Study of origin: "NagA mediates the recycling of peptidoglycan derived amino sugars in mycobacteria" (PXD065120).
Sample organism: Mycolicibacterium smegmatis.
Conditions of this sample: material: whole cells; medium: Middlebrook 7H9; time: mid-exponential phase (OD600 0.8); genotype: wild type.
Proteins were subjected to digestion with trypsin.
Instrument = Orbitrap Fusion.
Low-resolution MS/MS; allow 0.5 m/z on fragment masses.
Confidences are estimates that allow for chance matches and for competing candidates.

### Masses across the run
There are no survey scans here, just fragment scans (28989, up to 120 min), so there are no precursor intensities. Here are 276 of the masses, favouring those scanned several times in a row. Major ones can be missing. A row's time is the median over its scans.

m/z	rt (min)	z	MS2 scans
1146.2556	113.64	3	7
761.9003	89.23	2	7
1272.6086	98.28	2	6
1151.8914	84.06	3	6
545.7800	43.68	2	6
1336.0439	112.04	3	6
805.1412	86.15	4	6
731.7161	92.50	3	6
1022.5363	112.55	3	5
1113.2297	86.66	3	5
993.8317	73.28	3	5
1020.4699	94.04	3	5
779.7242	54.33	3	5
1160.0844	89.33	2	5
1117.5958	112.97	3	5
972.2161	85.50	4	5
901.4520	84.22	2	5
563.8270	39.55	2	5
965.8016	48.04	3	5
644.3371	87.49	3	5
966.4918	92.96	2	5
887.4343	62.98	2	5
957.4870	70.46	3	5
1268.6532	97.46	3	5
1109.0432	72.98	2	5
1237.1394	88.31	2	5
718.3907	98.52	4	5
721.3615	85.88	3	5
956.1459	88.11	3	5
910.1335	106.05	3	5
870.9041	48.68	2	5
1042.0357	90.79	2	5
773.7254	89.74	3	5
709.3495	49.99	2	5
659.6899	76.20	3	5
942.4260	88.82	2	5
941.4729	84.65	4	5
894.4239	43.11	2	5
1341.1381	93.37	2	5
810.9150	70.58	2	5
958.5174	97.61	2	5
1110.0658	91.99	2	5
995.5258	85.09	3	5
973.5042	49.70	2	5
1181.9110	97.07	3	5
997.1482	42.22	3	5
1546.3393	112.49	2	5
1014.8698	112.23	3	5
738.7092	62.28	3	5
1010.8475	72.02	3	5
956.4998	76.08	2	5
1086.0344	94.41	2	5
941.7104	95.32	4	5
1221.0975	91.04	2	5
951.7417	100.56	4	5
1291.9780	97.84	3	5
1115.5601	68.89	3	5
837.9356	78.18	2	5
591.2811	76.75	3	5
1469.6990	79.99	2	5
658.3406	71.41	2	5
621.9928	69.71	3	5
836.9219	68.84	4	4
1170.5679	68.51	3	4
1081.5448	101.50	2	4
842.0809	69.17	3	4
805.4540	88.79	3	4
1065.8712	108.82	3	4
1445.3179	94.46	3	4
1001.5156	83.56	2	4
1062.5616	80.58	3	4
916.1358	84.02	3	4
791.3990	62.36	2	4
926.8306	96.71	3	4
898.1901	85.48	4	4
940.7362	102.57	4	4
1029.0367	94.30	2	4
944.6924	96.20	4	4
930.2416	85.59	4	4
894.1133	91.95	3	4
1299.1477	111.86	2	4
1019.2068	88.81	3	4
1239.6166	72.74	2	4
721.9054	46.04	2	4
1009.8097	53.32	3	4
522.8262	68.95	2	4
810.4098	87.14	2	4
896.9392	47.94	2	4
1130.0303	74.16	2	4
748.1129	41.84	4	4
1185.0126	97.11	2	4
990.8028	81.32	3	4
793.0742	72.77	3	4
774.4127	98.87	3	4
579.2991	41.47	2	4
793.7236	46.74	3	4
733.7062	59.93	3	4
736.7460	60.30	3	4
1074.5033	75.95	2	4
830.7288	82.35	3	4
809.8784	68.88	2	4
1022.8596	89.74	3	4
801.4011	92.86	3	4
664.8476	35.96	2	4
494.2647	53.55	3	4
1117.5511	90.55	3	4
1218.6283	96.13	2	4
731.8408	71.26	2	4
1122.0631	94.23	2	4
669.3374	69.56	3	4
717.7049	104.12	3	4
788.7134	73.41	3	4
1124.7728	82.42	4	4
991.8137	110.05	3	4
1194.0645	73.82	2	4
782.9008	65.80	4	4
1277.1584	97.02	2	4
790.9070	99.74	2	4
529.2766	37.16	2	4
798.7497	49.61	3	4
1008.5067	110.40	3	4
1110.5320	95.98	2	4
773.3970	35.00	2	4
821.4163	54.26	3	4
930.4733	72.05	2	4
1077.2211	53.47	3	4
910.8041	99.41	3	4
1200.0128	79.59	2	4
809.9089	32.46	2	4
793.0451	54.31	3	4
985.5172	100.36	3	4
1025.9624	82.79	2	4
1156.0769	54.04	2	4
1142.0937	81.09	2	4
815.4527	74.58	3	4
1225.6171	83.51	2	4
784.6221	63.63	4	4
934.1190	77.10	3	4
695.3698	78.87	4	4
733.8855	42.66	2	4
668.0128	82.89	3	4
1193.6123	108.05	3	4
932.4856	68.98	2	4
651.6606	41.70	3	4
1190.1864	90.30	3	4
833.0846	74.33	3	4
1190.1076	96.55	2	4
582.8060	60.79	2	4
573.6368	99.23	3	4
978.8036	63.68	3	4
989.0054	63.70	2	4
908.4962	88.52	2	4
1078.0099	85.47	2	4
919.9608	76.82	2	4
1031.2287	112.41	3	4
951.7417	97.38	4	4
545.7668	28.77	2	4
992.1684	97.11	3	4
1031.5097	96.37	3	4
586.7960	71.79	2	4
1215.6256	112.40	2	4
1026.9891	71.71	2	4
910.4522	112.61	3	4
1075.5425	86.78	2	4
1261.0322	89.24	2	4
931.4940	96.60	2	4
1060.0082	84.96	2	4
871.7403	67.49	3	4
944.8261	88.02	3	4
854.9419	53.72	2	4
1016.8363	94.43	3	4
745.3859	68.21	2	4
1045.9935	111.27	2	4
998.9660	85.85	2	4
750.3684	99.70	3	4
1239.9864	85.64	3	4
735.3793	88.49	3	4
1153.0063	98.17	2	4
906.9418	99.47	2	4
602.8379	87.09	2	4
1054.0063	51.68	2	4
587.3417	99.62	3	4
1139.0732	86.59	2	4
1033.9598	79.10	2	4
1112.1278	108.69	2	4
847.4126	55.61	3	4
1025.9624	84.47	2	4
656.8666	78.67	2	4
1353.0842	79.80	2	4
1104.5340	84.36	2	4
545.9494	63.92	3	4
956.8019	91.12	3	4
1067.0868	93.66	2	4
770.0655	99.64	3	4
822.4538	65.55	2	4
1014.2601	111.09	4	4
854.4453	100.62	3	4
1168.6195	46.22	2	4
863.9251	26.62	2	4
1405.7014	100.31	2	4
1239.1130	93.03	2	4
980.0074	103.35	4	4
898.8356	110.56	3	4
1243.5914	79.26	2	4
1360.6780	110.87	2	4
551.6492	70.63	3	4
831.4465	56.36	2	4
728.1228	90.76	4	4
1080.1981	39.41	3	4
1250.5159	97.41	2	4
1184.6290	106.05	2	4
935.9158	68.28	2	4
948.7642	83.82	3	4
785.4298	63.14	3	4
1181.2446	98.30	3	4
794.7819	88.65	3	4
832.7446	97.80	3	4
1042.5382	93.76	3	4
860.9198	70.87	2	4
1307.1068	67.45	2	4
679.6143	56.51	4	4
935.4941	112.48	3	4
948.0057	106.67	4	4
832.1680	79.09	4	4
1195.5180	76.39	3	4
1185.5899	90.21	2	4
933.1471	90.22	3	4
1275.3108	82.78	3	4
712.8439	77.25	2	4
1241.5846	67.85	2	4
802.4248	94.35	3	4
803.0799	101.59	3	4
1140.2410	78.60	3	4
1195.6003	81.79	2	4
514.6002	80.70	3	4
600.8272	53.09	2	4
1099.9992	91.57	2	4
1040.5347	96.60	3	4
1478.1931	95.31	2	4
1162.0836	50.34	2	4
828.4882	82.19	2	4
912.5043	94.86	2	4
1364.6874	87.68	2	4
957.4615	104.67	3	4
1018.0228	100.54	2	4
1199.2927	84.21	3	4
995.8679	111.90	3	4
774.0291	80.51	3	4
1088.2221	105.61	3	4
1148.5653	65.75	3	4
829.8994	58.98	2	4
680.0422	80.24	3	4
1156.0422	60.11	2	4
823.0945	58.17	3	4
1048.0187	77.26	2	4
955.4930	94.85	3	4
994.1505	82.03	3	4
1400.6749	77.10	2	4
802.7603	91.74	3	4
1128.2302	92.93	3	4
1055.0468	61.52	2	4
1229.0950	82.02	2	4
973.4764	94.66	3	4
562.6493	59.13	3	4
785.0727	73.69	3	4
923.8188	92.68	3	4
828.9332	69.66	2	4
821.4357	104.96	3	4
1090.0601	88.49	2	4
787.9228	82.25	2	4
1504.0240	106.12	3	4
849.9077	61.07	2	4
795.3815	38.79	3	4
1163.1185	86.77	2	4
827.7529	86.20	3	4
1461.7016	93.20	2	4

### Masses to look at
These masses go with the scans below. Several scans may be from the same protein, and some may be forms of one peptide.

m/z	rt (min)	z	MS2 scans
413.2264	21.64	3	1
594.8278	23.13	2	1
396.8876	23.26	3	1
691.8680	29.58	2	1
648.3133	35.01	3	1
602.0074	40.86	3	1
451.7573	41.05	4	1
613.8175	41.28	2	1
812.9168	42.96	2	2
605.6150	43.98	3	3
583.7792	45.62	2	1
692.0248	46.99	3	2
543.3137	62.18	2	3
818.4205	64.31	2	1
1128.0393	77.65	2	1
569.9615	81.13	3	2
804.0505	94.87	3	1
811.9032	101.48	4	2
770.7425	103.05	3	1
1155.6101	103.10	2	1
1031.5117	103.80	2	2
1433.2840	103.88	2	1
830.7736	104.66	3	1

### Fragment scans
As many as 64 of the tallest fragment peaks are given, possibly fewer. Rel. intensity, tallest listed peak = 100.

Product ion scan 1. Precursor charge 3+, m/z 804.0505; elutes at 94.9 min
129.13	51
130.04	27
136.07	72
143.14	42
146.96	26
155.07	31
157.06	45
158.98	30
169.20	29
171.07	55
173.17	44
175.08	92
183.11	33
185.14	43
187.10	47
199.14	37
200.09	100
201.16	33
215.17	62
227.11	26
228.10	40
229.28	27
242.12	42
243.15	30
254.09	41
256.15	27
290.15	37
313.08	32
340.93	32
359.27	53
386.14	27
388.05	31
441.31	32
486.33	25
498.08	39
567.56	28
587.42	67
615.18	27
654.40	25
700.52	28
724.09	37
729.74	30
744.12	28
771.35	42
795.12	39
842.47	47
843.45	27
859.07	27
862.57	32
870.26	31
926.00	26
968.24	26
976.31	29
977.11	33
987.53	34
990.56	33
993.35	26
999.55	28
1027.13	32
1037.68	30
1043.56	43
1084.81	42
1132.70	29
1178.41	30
Match: IEDTDAARDSDESYAAILDALR
Match confidence: 90%
Also possible: none
Protein: Glutamate--tRNA ligase (gltX, A0QUY7)
Interpreted peaks: 175.08 = y1 | 359.27 = y3 | 587.42 = y5 | 700.52 = y6 | 771.35 = y7 | 386.14 = y7^2+ | 842.47 = y8 | 976.31 = y18^2+ | 1027.13 = y19^2+ | 1084.81 = y20^2+ | 987.53 = b9 | 157.06 = y1-H2O | 215.17 = a2 | 136.07 = immonium Y | 843.45 = y8 isotope

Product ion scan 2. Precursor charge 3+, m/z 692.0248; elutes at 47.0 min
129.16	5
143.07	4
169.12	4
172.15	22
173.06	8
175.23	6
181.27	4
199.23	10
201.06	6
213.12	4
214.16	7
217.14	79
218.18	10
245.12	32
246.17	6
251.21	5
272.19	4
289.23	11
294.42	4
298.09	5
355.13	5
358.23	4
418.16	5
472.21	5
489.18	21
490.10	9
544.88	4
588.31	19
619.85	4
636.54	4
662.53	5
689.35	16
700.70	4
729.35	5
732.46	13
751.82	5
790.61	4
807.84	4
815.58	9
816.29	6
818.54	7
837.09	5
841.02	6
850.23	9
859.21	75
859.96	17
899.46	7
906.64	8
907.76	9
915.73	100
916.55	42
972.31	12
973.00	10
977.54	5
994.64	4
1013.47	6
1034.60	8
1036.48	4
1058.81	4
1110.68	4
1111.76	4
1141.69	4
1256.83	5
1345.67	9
Match: MLISQRPTLSEETVAENR
Match confidence: 99%
Also possible: none
Protein: DNA-directed RNA polymerase subunit alpha (rpoA, A0QSL8)
Interpreted peaks: 175.23 = y1 | 289.23 = y2 | 418.16 = y3 | 489.18 = y4 | 588.31 = y5 | 689.35 = y6 | 818.54 = y7 | 1034.60 = y9 | 1345.67 = y12 | 815.58 = y14^2+ | 859.21 = y15^2+ | 915.73 = y16^2+ | 972.31 = y17^2+ | 245.12 = b2 | 358.23 = b3 | 729.35 = b6 | 272.19 = y2-NH3 | 472.21 = y4-NH3 | 906.64 = y16-H2O^2+ | 619.85 = b11-H2O^2+ | 217.14 = a2 | 850.23 = y15-H2O^2+ or y15-NH3^2+ | 490.10 = y4 isotope

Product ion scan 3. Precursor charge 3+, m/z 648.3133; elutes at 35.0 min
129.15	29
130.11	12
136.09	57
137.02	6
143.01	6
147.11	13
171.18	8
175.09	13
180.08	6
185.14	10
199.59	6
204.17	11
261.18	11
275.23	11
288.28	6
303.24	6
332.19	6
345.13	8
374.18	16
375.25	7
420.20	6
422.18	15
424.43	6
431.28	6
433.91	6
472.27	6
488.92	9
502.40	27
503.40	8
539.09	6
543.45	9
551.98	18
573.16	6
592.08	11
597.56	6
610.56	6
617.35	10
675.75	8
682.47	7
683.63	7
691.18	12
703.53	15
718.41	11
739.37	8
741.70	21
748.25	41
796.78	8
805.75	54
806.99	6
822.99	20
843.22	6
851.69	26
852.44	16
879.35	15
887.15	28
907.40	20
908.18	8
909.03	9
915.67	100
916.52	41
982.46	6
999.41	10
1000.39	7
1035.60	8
Match: LGYDNYDRDLTDAQRK
Match confidence: 99%
Also possible: none
Protein: Glutamate--tRNA ligase (gltX, A0QUY7)
Interpreted peaks: 147.11 = y1 | 303.24 = y2 | 502.40 = y4 | 617.35 = y5 | 718.41 = y6 | 551.98 = y9^2+ | 691.18 = y11^2+ | 748.25 = y12^2+ | 805.75 = y13^2+ | 887.15 = y14^2+ | 915.67 = y15^2+ | 171.18 = b2 | 129.15 = y1-H2O | 136.09 = immonium Y | 503.40 = y4 isotope

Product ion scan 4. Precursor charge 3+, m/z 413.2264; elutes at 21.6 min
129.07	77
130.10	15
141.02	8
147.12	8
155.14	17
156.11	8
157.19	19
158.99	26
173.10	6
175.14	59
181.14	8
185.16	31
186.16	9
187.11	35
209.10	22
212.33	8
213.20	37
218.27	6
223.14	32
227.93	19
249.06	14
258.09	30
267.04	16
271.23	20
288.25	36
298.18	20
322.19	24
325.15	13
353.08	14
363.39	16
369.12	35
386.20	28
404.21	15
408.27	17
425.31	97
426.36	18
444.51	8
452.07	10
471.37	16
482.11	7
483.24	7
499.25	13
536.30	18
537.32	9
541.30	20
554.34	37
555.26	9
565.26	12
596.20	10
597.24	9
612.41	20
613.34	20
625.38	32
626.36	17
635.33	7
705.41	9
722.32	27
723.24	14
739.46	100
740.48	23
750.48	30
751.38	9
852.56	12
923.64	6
Match: KADAINAEHIR
Match confidence: 99%
Also possible: none
Protein: Glutamate--tRNA ligase (gltX, A0QUY7)
Interpreted peaks: 175.14 = y1 | 288.25 = y2 | 425.31 = y3 | 213.20 = y3^2+ | 554.34 = y4 | 625.38 = y5 | 739.46 = y6 | 852.56 = y7 | 923.64 = y8 | 386.20 = b4 | 499.25 = b5 | 613.34 = b6 | 271.23 = y2-NH3 | 408.27 = y3-NH3 | 536.30 = y4-H2O | 298.18 = b3-NH3 or b6-H2O^2+ | 426.36 = y3 isotope | 626.36 = y5 isotope | 740.48 = y6 isotope

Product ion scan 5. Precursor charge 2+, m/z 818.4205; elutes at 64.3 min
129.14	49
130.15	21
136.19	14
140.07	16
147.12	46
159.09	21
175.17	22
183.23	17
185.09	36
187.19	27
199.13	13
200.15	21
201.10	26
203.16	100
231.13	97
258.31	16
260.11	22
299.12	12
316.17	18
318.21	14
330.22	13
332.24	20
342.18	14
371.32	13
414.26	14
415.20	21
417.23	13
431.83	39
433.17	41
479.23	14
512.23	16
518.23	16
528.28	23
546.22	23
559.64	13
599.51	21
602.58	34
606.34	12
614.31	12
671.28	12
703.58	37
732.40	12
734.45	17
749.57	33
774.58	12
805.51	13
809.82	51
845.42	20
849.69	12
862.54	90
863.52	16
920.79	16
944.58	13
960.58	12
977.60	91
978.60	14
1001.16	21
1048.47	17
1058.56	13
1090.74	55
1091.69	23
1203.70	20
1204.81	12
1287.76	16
Match: TESDLLDIRNFGQK
Match confidence: 99%
Also possible: none
Protein: DNA-directed RNA polymerase subunit alpha (rpoA, A0QSL8)
Interpreted peaks: 147.12 = y1 | 332.24 = y3 | 479.23 = y4 | 749.57 = y6 | 862.54 = y7 | 431.83 = y7^2+ | 977.60 = y8 | 1090.74 = y9 | 1203.70 = y10 | 602.58 = y10^2+ | 703.58 = y12^2+ | 231.13 = b2 | 318.21 = b3 | 433.17 = b4 | 546.22 = b5 | 129.14 = y1-H2O | 732.40 = y6-NH3 | 960.58 = y8-NH3 | 415.20 = b4-H2O | 528.28 = b5-H2O | 203.16 = a2 | 518.23 = a5 | 809.82 = precursor-H2O^2+ | 863.52 = y7 isotope | 978.60 = y8 isotope | 1091.69 = y9 isotope | 1204.81 = y10 isotope

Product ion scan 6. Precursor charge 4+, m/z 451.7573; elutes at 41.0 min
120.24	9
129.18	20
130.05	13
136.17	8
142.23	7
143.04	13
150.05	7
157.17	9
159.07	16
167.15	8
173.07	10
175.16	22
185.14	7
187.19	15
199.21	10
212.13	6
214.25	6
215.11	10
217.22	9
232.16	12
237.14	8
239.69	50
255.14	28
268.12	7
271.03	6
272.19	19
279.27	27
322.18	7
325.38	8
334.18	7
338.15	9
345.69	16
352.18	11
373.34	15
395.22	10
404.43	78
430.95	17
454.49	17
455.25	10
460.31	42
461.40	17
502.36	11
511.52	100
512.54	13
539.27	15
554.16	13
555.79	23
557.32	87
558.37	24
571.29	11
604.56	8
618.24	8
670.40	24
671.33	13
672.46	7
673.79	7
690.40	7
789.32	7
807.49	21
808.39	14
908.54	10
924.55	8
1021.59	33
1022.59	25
Match: ITHVLRGEDILPSTPR
Match confidence: 99%
Also possible: none
Protein: Glutamate--tRNA ligase (gltX, A0QUY7)
Interpreted peaks: 175.16 = y1 | 272.19 = y2 | 373.34 = y3 | 460.31 = y4 | 557.32 = y5 | 279.27 = y5^2+ | 670.40 = y6 | 215.11 = b2 | 352.18 = b3 | 1021.59 = b9 | 511.52 = b9^2+ | 157.17 = y1-H2O | 255.14 = y2-NH3 | 334.18 = b3-H2O | 502.36 = b9-H2O^2+ | 187.19 = a2 or y3^2+ | 461.40 = y4 isotope | 558.37 = y5 isotope | 671.33 = y6 isotope | 1022.59 = b9 isotope

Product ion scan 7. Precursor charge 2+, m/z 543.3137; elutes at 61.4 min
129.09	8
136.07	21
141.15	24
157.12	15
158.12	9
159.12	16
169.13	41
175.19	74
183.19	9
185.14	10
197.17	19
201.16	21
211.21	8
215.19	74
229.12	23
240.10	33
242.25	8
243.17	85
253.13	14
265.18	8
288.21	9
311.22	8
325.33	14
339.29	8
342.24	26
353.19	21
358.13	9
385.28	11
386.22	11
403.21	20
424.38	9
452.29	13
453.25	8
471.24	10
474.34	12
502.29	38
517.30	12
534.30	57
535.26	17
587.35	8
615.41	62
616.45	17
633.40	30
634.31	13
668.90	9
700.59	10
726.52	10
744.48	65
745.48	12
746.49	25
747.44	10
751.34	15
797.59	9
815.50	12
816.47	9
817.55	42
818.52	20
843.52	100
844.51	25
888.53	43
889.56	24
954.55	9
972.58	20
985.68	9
Match: LEVELVVER
Match confidence: 99%
Also possible: none
Protein: DNA-directed RNA polymerase subunit alpha (rpoA, A0QSL8)
Interpreted peaks: 175.19 = y1 | 403.21 = y3 | 502.29 = y4 | 615.41 = y5 | 744.48 = y6 | 843.52 = y7 | 972.58 = y8 | 243.17 = b2 | 342.24 = b3 | 471.24 = b4 | 157.12 = y1-H2O | 385.28 = y3-H2O | 954.55 = y8-H2O | 215.19 = a2 | 534.30 = precursor-H2O^2+ | 616.45 = y5 isotope | 745.48 = y6 isotope | 844.51 = y7 isotope

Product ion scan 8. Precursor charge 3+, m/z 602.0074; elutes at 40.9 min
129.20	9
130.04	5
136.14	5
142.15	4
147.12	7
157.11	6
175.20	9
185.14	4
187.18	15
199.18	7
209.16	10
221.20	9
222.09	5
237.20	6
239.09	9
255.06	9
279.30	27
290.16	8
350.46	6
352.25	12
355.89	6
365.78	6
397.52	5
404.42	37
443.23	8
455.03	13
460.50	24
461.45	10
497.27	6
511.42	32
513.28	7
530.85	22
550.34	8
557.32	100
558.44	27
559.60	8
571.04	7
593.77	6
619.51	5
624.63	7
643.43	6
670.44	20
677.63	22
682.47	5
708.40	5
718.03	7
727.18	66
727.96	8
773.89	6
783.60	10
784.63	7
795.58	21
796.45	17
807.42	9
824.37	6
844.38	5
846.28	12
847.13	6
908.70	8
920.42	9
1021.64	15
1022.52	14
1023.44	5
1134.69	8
Same neutral mass as scan 6, at another charge and at about the same time. Recurring here: scan 6's b3, b9, b9^2+, y1, y5, y5^2+ and y6.
Match: ITHVLRGEDILPSTPR
Match confidence: 99%
Also possible: none
Protein: Glutamate--tRNA ligase (gltX, A0QUY7)
Interpreted peaks: 175.20 = y1 | 557.32 = y5 | 279.30 = y5^2+ | 670.44 = y6 | 783.60 = y7 | 677.63 = y12^2+ | 727.18 = y13^2+ | 795.58 = y14^2+ | 530.85 = y14^3+ | 846.28 = y15^2+ | 352.25 = b3 | 1021.64 = b9 | 511.42 = b9^2+ | 1134.69 = b10 | 624.63 = b11^2+ | 157.11 = y1-H2O | 718.03 = y13-H2O^2+ | 187.18 = a2 or y3^2+ | 558.44 = y5 isotope

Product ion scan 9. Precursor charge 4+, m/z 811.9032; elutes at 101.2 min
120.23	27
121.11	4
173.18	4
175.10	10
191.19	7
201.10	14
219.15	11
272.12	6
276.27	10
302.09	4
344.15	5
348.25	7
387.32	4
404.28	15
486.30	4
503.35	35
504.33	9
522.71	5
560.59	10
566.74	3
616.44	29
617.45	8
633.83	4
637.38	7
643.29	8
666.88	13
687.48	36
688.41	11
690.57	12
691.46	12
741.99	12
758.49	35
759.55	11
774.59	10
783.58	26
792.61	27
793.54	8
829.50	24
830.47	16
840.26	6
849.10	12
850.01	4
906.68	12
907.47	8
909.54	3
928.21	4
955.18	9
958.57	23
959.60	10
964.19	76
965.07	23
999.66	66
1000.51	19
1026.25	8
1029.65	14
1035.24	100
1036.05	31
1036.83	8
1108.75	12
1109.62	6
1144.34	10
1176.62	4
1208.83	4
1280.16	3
Match: LREYFVTHGYDTTLDDAAFAEAAALVQTR
Match confidence: 99%
Also possible: none
Protein: Glutamate--tRNA ligase (gltX, A0QUY7)
Interpreted peaks: 175.10 = y1 | 276.27 = y2 | 404.28 = y3 | 503.35 = y4 | 616.44 = y5 | 687.48 = y6 | 758.49 = y7 | 829.50 = y8 | 958.57 = y9 | 1029.65 = y10 | 1176.62 = y11 | 909.54 = b7 | 633.83 = b10^2+ | 741.99 = b12^2+ | 792.61 = b13^2+ | 849.10 = b14^2+ | 906.68 = b15^2+ | 964.19 = b16^2+ | 643.29 = b16^3+ | 999.66 = b17^2+ | 666.88 = b17^3+ | 1035.24 = b18^2+ | 690.57 = b18^3+ | 1108.75 = b19^2+ | 1144.34 = b20^2+ | 1208.83 = b21^2+ | 387.32 = y3-NH3 | 486.30 = y4-NH3 | 955.18 = b16-H2O^2+ | 1026.25 = b18-H2O^2+ | 120.23 = immonium F | 504.33 = y4 isotope | 617.45 = y5 isotope | 688.41 = y6 isotope | 759.55 = y7 isotope | 830.47 = y8 isotope | 959.60 = y9 isotope

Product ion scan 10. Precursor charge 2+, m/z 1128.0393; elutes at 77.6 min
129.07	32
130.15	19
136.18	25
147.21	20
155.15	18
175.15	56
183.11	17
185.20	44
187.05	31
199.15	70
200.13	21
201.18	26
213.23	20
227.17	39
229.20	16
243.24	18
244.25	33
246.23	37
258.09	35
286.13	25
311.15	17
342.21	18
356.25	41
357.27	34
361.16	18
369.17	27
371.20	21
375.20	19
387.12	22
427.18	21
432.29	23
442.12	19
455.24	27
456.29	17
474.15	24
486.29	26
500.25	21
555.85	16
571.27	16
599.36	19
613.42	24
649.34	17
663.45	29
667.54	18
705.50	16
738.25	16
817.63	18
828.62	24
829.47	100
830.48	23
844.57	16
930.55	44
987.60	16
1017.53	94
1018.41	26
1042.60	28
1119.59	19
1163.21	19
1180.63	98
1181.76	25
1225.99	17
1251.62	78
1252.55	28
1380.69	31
Match: LLEAGEVYEAYSTPEEVEAR
Match confidence: 99%
Also possible: none
Protein: Glutamate--tRNA ligase (gltX, A0QUY7)
Interpreted peaks: 175.15 = y1 | 246.23 = y2 | 375.20 = y3 | 829.47 = y7 | 930.55 = y8 | 1017.53 = y9 | 1180.63 = y10 | 1251.62 = y11 | 1380.69 = y12 | 227.17 = b2 | 356.25 = b3 | 427.18 = b4 | 613.42 = b6 | 229.20 = y2-NH3 | 199.15 = a2 | 136.18 = immonium Y | 830.48 = y7 isotope | 1018.41 = y9 isotope | 1181.76 = y10 isotope | 1252.55 = y11 isotope

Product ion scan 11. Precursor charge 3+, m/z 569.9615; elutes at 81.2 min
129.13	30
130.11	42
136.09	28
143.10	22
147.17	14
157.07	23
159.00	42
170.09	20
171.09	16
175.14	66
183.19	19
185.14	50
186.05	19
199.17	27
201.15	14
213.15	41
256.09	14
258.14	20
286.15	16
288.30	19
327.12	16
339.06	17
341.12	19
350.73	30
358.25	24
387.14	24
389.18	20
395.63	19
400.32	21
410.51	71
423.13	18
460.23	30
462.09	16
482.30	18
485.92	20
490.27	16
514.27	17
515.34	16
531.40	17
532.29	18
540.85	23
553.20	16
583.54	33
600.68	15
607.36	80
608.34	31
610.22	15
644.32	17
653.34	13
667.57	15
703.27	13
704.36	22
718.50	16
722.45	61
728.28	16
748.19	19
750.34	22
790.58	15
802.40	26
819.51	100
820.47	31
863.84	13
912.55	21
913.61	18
Match: GPTTFAAGSVPDFAITR
Match confidence: 99%
Also possible: none
Protein: Glutamate--tRNA ligase (gltX, A0QUY7)
Interpreted peaks: 175.14 = y1 | 389.18 = y3 | 460.23 = y4 | 607.36 = y5 | 722.45 = y6 | 819.51 = y7 | 410.51 = y7^2+ | 256.09 = b3 | 703.27 = b8 | 790.58 = b9 | 395.63 = b9^2+ | 258.14 = y2-H2O | 704.36 = y6-H2O | 802.40 = y7-NH3 | 608.34 = y5 isotope | 820.47 = y7 isotope

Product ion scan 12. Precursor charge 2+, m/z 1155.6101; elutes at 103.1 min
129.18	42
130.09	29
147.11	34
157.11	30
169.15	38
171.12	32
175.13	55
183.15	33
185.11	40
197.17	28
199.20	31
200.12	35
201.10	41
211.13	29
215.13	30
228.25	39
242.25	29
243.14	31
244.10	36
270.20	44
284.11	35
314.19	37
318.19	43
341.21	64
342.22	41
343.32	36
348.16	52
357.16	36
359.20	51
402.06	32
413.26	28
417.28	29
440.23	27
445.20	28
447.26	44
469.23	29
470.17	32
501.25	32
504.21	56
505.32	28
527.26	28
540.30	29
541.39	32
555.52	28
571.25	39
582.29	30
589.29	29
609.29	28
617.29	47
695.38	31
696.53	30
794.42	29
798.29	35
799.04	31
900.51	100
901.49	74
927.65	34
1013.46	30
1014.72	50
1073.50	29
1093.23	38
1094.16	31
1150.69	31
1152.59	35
Match: IGVAEFVPEFAHLPSVLGEGNK
Match confidence: 99%
Also possible: none
Protein: Glutamate--tRNA ligase (gltX, A0QUY7)
Interpreted peaks: 147.11 = y1 | 318.19 = y3 | 447.26 = y4 | 504.21 = y5 | 900.51 = y9 | 1013.46 = y10 | 1150.69 = y11 | 171.12 = b2 | 270.20 = b3 | 341.21 = b4 | 470.17 = b5 | 243.14 = y2-H2O | 242.25 = a3 | 589.29 = a6 | 617.29 = y6 or b6

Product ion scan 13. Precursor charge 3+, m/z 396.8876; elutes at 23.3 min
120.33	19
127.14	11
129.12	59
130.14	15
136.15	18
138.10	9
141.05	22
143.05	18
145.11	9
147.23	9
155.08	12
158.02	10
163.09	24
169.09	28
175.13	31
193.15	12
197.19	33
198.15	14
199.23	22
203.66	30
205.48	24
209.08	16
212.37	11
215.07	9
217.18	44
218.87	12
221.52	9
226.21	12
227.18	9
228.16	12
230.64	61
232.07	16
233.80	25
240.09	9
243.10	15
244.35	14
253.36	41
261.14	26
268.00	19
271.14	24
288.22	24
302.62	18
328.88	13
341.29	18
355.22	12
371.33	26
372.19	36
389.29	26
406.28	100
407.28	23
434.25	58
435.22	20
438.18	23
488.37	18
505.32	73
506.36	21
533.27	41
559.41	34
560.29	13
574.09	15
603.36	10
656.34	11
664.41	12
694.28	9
Match: GRGYVPAVQNK
Match confidence: 99%
Also possible: none
Protein: DNA-directed RNA polymerase subunit alpha (rpoA, A0QSL8)
Interpreted peaks: 147.23 = y1 | 261.14 = y2 | 389.29 = y3 | 559.41 = y5 | 656.34 = y6 | 328.88 = y6^2+ | 271.14 = b3 | 434.25 = b4 | 533.27 = b5 | 129.12 = y1-H2O | 488.37 = y4 or y9^2+ | 435.22 = b4 isotope | 560.29 = y5 isotope

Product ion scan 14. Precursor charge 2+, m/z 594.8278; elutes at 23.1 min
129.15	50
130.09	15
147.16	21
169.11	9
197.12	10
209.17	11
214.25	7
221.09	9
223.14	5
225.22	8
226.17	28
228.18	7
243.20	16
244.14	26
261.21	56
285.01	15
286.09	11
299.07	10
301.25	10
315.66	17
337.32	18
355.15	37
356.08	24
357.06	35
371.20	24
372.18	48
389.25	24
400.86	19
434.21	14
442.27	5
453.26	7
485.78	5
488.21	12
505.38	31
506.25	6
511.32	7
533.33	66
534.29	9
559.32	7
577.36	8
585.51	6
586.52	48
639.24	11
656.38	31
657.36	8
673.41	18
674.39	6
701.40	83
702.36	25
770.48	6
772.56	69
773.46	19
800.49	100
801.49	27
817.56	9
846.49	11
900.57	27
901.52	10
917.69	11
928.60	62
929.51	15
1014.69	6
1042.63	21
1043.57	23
The same neutral mass as scan 13, in a different charge state and at about the same time. Recurring here: that scan's b4, b5, y1, y2, y3, y5 and y6.
Match: GRGYVPAVQNK
Match confidence: 99%
Also possible: none
Protein: DNA-directed RNA polymerase subunit alpha (rpoA, A0QSL8)
Interpreted peaks: 147.16 = y1 | 261.21 = y2 | 389.25 = y3 | 559.32 = y5 | 656.38 = y6 | 214.25 = b2 | 434.21 = b4 | 533.33 = b5 | 701.40 = b7 | 800.49 = b8 | 400.86 = b8^2+ | 928.60 = b9 | 1042.63 = b10 | 129.15 = y1-H2O | 244.14 = y2-NH3 | 371.20 = y3-H2O | 197.12 = b2-NH3 | 673.41 = a7 | 1014.69 = a10 | 243.20 = a3 or y2-H2O | 488.21 = y4 or y9^2+ | 900.57 = a9 or y8-H2O | 534.29 = b5 isotope | 657.36 = y6 isotope | 702.36 = b7 isotope | 801.49 = b8 isotope | 929.51 = b9 isotope

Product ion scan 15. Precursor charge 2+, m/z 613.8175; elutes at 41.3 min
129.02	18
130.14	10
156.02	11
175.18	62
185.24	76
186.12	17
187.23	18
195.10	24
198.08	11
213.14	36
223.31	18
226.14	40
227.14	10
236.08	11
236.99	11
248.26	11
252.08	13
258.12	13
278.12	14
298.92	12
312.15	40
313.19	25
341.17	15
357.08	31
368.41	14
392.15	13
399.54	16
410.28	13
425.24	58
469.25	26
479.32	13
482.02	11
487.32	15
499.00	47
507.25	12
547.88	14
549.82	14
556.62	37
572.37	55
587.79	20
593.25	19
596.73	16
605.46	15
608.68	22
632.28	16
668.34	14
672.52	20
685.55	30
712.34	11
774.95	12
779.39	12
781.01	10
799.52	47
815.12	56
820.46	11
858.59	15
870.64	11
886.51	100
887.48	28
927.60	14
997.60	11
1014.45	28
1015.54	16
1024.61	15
Match: DPQSNLFLHR
Match confidence: 99%
Also possible: none
Protein: Glutamate--tRNA ligase (gltX, A0QUY7)
Interpreted peaks: 175.18 = y1 | 312.15 = y2 | 425.24 = y3 | 572.37 = y4 | 685.55 = y5 | 799.52 = y6 | 886.51 = y7 | 1014.45 = y8 | 556.62 = y9^2+ | 213.14 = b2 | 341.17 = b3 | 997.60 = y8-NH3 | 195.10 = b2-H2O | 410.28 = b4-H2O | 185.24 = a2 | 887.48 = y7 isotope | 1015.54 = y8 isotope

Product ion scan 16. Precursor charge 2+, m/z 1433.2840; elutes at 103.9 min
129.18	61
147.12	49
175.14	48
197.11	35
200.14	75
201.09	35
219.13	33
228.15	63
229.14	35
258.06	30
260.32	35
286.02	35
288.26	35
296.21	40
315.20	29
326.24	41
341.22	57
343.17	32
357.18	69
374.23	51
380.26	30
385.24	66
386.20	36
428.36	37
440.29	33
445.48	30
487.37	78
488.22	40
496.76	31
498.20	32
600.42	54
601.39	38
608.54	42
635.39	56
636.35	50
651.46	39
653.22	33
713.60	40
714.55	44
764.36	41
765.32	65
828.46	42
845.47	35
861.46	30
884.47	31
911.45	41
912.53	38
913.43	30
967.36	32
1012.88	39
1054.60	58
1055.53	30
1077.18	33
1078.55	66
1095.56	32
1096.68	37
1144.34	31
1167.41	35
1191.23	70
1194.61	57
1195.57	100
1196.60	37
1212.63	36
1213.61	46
Match: IDGVLHEFTTVPGVKEDVTDIILNLK
Match confidence: 99%
Also possible: none
Protein: DNA-directed RNA polymerase subunit alpha (rpoA, A0QSL8)
Interpreted peaks: 147.12 = y1 | 260.32 = y2 | 374.23 = y3 | 487.37 = y4 | 600.42 = y5 | 713.60 = y6 | 828.46 = y7 | 286.02 = b3 | 385.24 = b4 | 498.20 = b5 | 635.39 = b6 | 764.36 = b7 | 911.45 = b8 | 1212.63 = b11 | 1095.56 = b10-H2O | 1194.61 = b11-H2O | 258.06 = a3

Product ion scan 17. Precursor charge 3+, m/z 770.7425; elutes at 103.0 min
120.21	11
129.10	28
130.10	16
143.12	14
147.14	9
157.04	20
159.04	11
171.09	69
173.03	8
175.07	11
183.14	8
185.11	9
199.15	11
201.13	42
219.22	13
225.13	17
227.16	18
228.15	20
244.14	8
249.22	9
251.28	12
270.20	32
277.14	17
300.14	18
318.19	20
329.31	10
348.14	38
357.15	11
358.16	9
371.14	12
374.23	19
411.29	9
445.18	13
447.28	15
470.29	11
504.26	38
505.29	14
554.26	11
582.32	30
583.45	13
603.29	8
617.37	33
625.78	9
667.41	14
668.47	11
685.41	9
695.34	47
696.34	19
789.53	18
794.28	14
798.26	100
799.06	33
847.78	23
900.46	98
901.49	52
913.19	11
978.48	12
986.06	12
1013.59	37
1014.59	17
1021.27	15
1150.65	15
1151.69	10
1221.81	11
The same neutral mass as scan 12, in a different charge state and at about the same time. Shared peaks include that scan's b5, y1, y3, y4, y5, y9, y10 and y11.
Match: IGVAEFVPEFAHLPSVLGEGNK
Match confidence: 99%
Also possible: none
Protein: Glutamate--tRNA ligase (gltX, A0QUY7)
Interpreted peaks: 147.14 = y1 | 318.19 = y3 | 447.28 = y4 | 504.26 = y5 | 900.46 = y9 | 1013.59 = y10 | 1150.65 = y11 | 1221.81 = y12 | 1021.27 = y19^2+ | 171.09 = b2 | 270.20 = b3 | 470.29 = b5 | 129.10 = y1-H2O | 244.14 = y2-NH3 | 300.14 = y3-H2O | 143.12 = a2 | 617.37 = y6 or b6 | 798.26 = y15^2+ or b15^2+ | 847.78 = y16^2+ or b16^2+ | 120.21 = immonium F | 505.29 = y5 isotope | 901.49 = y9 isotope | 1014.59 = y10 isotope | 1151.69 = y11 isotope

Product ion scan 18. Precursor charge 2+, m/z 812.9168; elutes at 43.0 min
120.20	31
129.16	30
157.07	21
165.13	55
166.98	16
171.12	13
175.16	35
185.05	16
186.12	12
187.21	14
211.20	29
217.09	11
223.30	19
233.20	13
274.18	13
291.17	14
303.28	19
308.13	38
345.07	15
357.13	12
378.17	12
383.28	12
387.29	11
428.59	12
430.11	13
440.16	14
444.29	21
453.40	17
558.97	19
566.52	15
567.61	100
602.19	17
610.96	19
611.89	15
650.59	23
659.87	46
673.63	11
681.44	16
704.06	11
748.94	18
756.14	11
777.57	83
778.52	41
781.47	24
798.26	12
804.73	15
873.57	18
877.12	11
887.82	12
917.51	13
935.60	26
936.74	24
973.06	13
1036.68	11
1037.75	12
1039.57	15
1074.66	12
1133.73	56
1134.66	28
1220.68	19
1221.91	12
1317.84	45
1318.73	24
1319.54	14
Match: FC(cam)PSPTGTPHVGLVR
Match confidence: 99%
Also possible: none
Protein: Glutamate--tRNA ligase (gltX, A0QUY7)
Interpreted peaks: 175.16 = y1 | 274.18 = y2 | 387.29 = y3 | 444.29 = y4 | 777.57 = y7 | 935.60 = y9 | 1036.68 = y10 | 1133.73 = y11 | 567.61 = y11^2+ | 1220.68 = y12 | 1317.84 = y13 | 308.13 = b2 | 157.07 = y1-H2O | 610.96 = y12^2+ or b12-H2O^2+ | 917.51 = a9 or y9-H2O | 778.52 = y7 isotope | 1134.66 = y11 isotope | 1318.73 = y13 isotope

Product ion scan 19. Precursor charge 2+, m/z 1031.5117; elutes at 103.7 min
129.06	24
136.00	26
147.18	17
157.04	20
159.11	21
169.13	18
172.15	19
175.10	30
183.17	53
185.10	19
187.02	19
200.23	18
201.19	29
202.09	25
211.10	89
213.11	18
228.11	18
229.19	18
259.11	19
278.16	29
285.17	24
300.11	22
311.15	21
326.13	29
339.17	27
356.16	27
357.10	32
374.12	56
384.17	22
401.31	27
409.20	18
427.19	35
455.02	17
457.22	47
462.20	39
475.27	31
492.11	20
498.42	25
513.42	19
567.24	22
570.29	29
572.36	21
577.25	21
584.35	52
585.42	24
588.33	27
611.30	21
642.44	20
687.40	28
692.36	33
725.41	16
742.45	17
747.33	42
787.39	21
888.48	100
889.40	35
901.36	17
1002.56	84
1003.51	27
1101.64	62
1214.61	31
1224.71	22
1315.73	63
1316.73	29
Match: SNGDPLYTLVNPVDDALMK
Match confidence: 99%
Also possible: none
Protein: Glutamate--tRNA ligase (gltX, A0QUY7)
Interpreted peaks: 147.18 = y1 | 278.16 = y2 | 462.20 = y4 | 577.25 = y5 | 692.36 = y6 | 888.48 = y8 | 1002.56 = y9 | 1101.64 = y10 | 1214.61 = y11 | 1315.73 = y12 | 202.09 = b2 | 259.11 = b3 | 374.12 = b4 | 584.35 = b6 | 747.33 = b7 | 129.06 = y1-H2O | 185.10 = b2-NH3 | 356.16 = b4-H2O | 357.10 = b4-NH3 | 567.24 = b6-NH3 | 136.00 = immonium Y | 585.42 = b6 isotope | 889.40 = y8 isotope | 1003.51 = y9 isotope | 1316.73 = y12 isotope

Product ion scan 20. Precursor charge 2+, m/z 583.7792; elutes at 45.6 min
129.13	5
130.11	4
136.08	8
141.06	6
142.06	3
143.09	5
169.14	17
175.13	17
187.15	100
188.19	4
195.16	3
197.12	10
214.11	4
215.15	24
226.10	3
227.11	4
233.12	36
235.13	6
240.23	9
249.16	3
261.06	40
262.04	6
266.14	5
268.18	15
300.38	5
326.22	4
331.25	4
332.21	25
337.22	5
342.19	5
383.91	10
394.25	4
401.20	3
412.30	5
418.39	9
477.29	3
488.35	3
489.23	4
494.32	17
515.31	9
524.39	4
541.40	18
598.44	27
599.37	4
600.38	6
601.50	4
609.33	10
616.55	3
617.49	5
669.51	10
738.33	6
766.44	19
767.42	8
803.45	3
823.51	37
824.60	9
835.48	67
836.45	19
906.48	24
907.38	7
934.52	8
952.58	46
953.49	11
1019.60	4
Match: M(ox)LAPEDFTAR
Match confidence: 99%
Also possible: none
Protein: Glutamate--tRNA ligase (gltX, A0QUY7)
Interpreted peaks: 175.13 = y1 | 494.32 = y4 | 609.33 = y5 | 738.33 = y6 | 835.48 = y7 | 418.39 = y7^2+ | 906.48 = y8 | 1019.60 = y9 | 261.06 = b2 | 332.21 = b3 | 477.29 = y4-NH3 | 233.12 = a2 | 401.20 = a4 | 836.45 = y7 isotope | 907.38 = y8 isotope

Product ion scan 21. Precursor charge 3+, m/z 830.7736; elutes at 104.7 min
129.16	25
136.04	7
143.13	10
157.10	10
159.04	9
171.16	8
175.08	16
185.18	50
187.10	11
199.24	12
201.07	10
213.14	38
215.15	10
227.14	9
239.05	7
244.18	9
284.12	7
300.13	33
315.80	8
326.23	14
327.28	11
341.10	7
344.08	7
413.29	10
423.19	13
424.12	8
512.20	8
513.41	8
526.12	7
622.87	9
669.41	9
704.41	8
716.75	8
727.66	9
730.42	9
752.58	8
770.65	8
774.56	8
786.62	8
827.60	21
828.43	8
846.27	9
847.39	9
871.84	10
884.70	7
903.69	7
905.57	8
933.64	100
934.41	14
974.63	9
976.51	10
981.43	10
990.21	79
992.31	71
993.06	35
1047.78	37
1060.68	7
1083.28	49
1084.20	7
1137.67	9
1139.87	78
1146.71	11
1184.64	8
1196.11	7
Match: VILADLPDAELRPFVATMDFTR
Match confidence: 99%
Also possible: none
Protein: Transcriptional regulator IclR (MSMEI_3696, I7FFB9)
Interpreted peaks: 175.08 = y1 | 423.19 = y3 | 669.41 = y5 | 1184.64 = y10 | 727.66 = y12^2+ | 827.60 = y14^2+ | 933.64 = y16^2+ | 622.87 = y16^3+ | 990.21 = y17^2+ | 1047.78 = y18^2+ | 1083.28 = y19^2+ | 1139.87 = y20^2+ | 1196.11 = y21^2+ | 213.14 = b2 | 326.23 = b3 | 199.24 = b4^2+ | 512.20 = b5 | 157.10 = y1-H2O | 704.41 = b7-H2O | 185.18 = a2

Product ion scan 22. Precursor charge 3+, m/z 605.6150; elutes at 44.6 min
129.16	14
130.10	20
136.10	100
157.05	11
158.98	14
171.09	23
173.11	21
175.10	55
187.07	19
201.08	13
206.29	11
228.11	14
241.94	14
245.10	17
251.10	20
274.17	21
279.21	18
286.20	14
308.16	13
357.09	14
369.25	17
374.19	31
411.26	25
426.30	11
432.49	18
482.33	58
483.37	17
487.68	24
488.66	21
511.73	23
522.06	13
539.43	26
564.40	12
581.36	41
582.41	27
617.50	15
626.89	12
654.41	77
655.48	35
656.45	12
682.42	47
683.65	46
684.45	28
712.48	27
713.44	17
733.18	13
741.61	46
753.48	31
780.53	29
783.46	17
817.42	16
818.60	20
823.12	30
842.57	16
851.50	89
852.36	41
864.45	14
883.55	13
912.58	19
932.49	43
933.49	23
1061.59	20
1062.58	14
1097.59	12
Compared with scan 3, the neutral mass is about 128.09 Da lighter. Shared peaks include that scan's b2. Shifted by that mass, divided by the ion's charge: that scan's y2 to 175.10 (y1 here), y4 to 374.19 (y3 here), y9^2+ to 487.68 (y8^2+ here), y11^2+ to 626.89 (y10^2+ here), y13^2+ to 741.61 (y12^2+ here).
Match: LGYDNYDRDLTDAQR
Match confidence: 99%
Also possible: none
Protein: Glutamate--tRNA ligase (gltX, A0QUY7)
Interpreted peaks: 175.10 = y1 | 374.19 = y3 | 245.10 = y4^2+ | 487.68 = y8^2+ | 626.89 = y10^2+ | 741.61 = y12^2+ | 823.12 = y13^2+ | 851.50 = y14^2+ | 171.09 = b2 | 157.05 = y1-H2O | 286.20 = y2-NH3 | 357.09 = y3-NH3 | 712.48 = b12-H2O^2+ | 136.10 = immonium Y

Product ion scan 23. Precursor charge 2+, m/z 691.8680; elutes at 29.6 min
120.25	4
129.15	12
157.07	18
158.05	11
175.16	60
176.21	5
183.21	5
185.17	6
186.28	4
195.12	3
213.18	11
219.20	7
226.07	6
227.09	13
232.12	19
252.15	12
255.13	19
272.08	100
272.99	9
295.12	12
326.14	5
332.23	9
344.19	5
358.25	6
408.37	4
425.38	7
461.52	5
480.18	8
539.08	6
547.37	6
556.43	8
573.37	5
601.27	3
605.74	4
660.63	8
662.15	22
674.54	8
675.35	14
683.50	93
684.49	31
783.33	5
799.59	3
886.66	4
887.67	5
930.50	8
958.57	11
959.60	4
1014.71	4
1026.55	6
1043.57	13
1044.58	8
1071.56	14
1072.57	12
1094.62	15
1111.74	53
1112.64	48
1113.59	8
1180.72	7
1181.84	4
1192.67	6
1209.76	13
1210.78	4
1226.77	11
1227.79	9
Against scan 15, the neutral mass is about 156.10 Da heavier. Recurring here: scan 15's y1, y3, y6, y7 and y8.
Match: RDPQSNLFLHR
Match confidence: 99%
Also possible: none
Protein: Glutamate--tRNA ligase (gltX, A0QUY7)
Interpreted peaks: 175.16 = y1 | 425.38 = y3 | 799.59 = y6 | 886.66 = y7 | 1014.71 = y8 | 1111.74 = y9 | 1226.77 = y10 | 272.08 = b2 | 958.57 = b8 | 1071.56 = b9 | 157.07 = y1-H2O | 295.12 = y2-NH3 | 408.37 = y3-NH3 | 1094.62 = y9-NH3 | 1209.76 = y10-NH3 | 255.13 = b2-NH3 | 480.18 = b4-NH3 | 129.15 = a1 | 930.50 = a8 | 1043.57 = a9 | 1180.72 = a10 | 556.43 = y9^2+ or a5 | 120.25 = immonium F | 959.60 = b8 isotope | 1072.57 = b9 isotope | 1210.78 = y10-NH3 isotope | 1227.79 = y10 isotope

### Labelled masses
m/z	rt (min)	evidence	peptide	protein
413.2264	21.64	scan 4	KADAINAEHIR	gltX
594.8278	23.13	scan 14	GRGYVPAVQNK	rpoA
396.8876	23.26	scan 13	GRGYVPAVQNK	rpoA
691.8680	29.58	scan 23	RDPQSNLFLHR	gltX
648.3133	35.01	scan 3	LGYDNYDRDLTDAQRK	gltX
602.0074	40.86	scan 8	ITHVLRGEDILPSTPR	gltX
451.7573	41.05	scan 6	ITHVLRGEDILPSTPR	gltX
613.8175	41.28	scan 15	DPQSNLFLHR	gltX
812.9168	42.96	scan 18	FC(cam)PSPTGTPHVGLVR	gltX
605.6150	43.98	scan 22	LGYDNYDRDLTDAQR	gltX
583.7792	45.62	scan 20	M(ox)LAPEDFTAR	gltX
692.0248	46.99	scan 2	MLISQRPTLSEETVAENR	rpoA
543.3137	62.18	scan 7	LEVELVVER	rpoA
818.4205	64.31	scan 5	TESDLLDIRNFGQK	rpoA
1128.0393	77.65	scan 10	LLEAGEVYEAYSTPEEVEAR	gltX
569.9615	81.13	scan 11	GPTTFAAGSVPDFAITR	gltX
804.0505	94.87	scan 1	IEDTDAARDSDESYAAILDALR	gltX
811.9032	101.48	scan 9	LREYFVTHGYDTTLDDAAFAEAAALVQTR	gltX
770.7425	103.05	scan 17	IGVAEFVPEFAHLPSVLGEGNK	gltX
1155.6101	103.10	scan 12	IGVAEFVPEFAHLPSVLGEGNK	gltX
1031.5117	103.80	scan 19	SNGDPLYTLVNPVDDALMK	gltX
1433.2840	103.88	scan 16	IDGVLHEFTTVPGVKEDVTDIILNLK	rpoA
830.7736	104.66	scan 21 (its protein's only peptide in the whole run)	VILADLPDAELRPFVATMDFTR	Transcriptional regulator IclR (I7FFB9) (rests on one peptide)

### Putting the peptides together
- Scans 1, 3, 4, 6, 8, 9, 10, 11, 12, 15, 17, 18, 19, 20, 22 and 23: 14 peptides of Glutamate--tRNA ligase (gltX, A0QUY7). These scans cover residues 10-24, 44-65, 100-119, 129-144, 172-223, 234-255, 260-270 and 322-371 of its 486 residues.
- Scans 2, 5, 7, 13, 14 and 16: 5 peptides of DNA-directed RNA polymerase subunit alpha (rpoA, A0QSL8). These scans cover residues 1-18, 56-81, 134-153 and 279-292 of its 350 residues.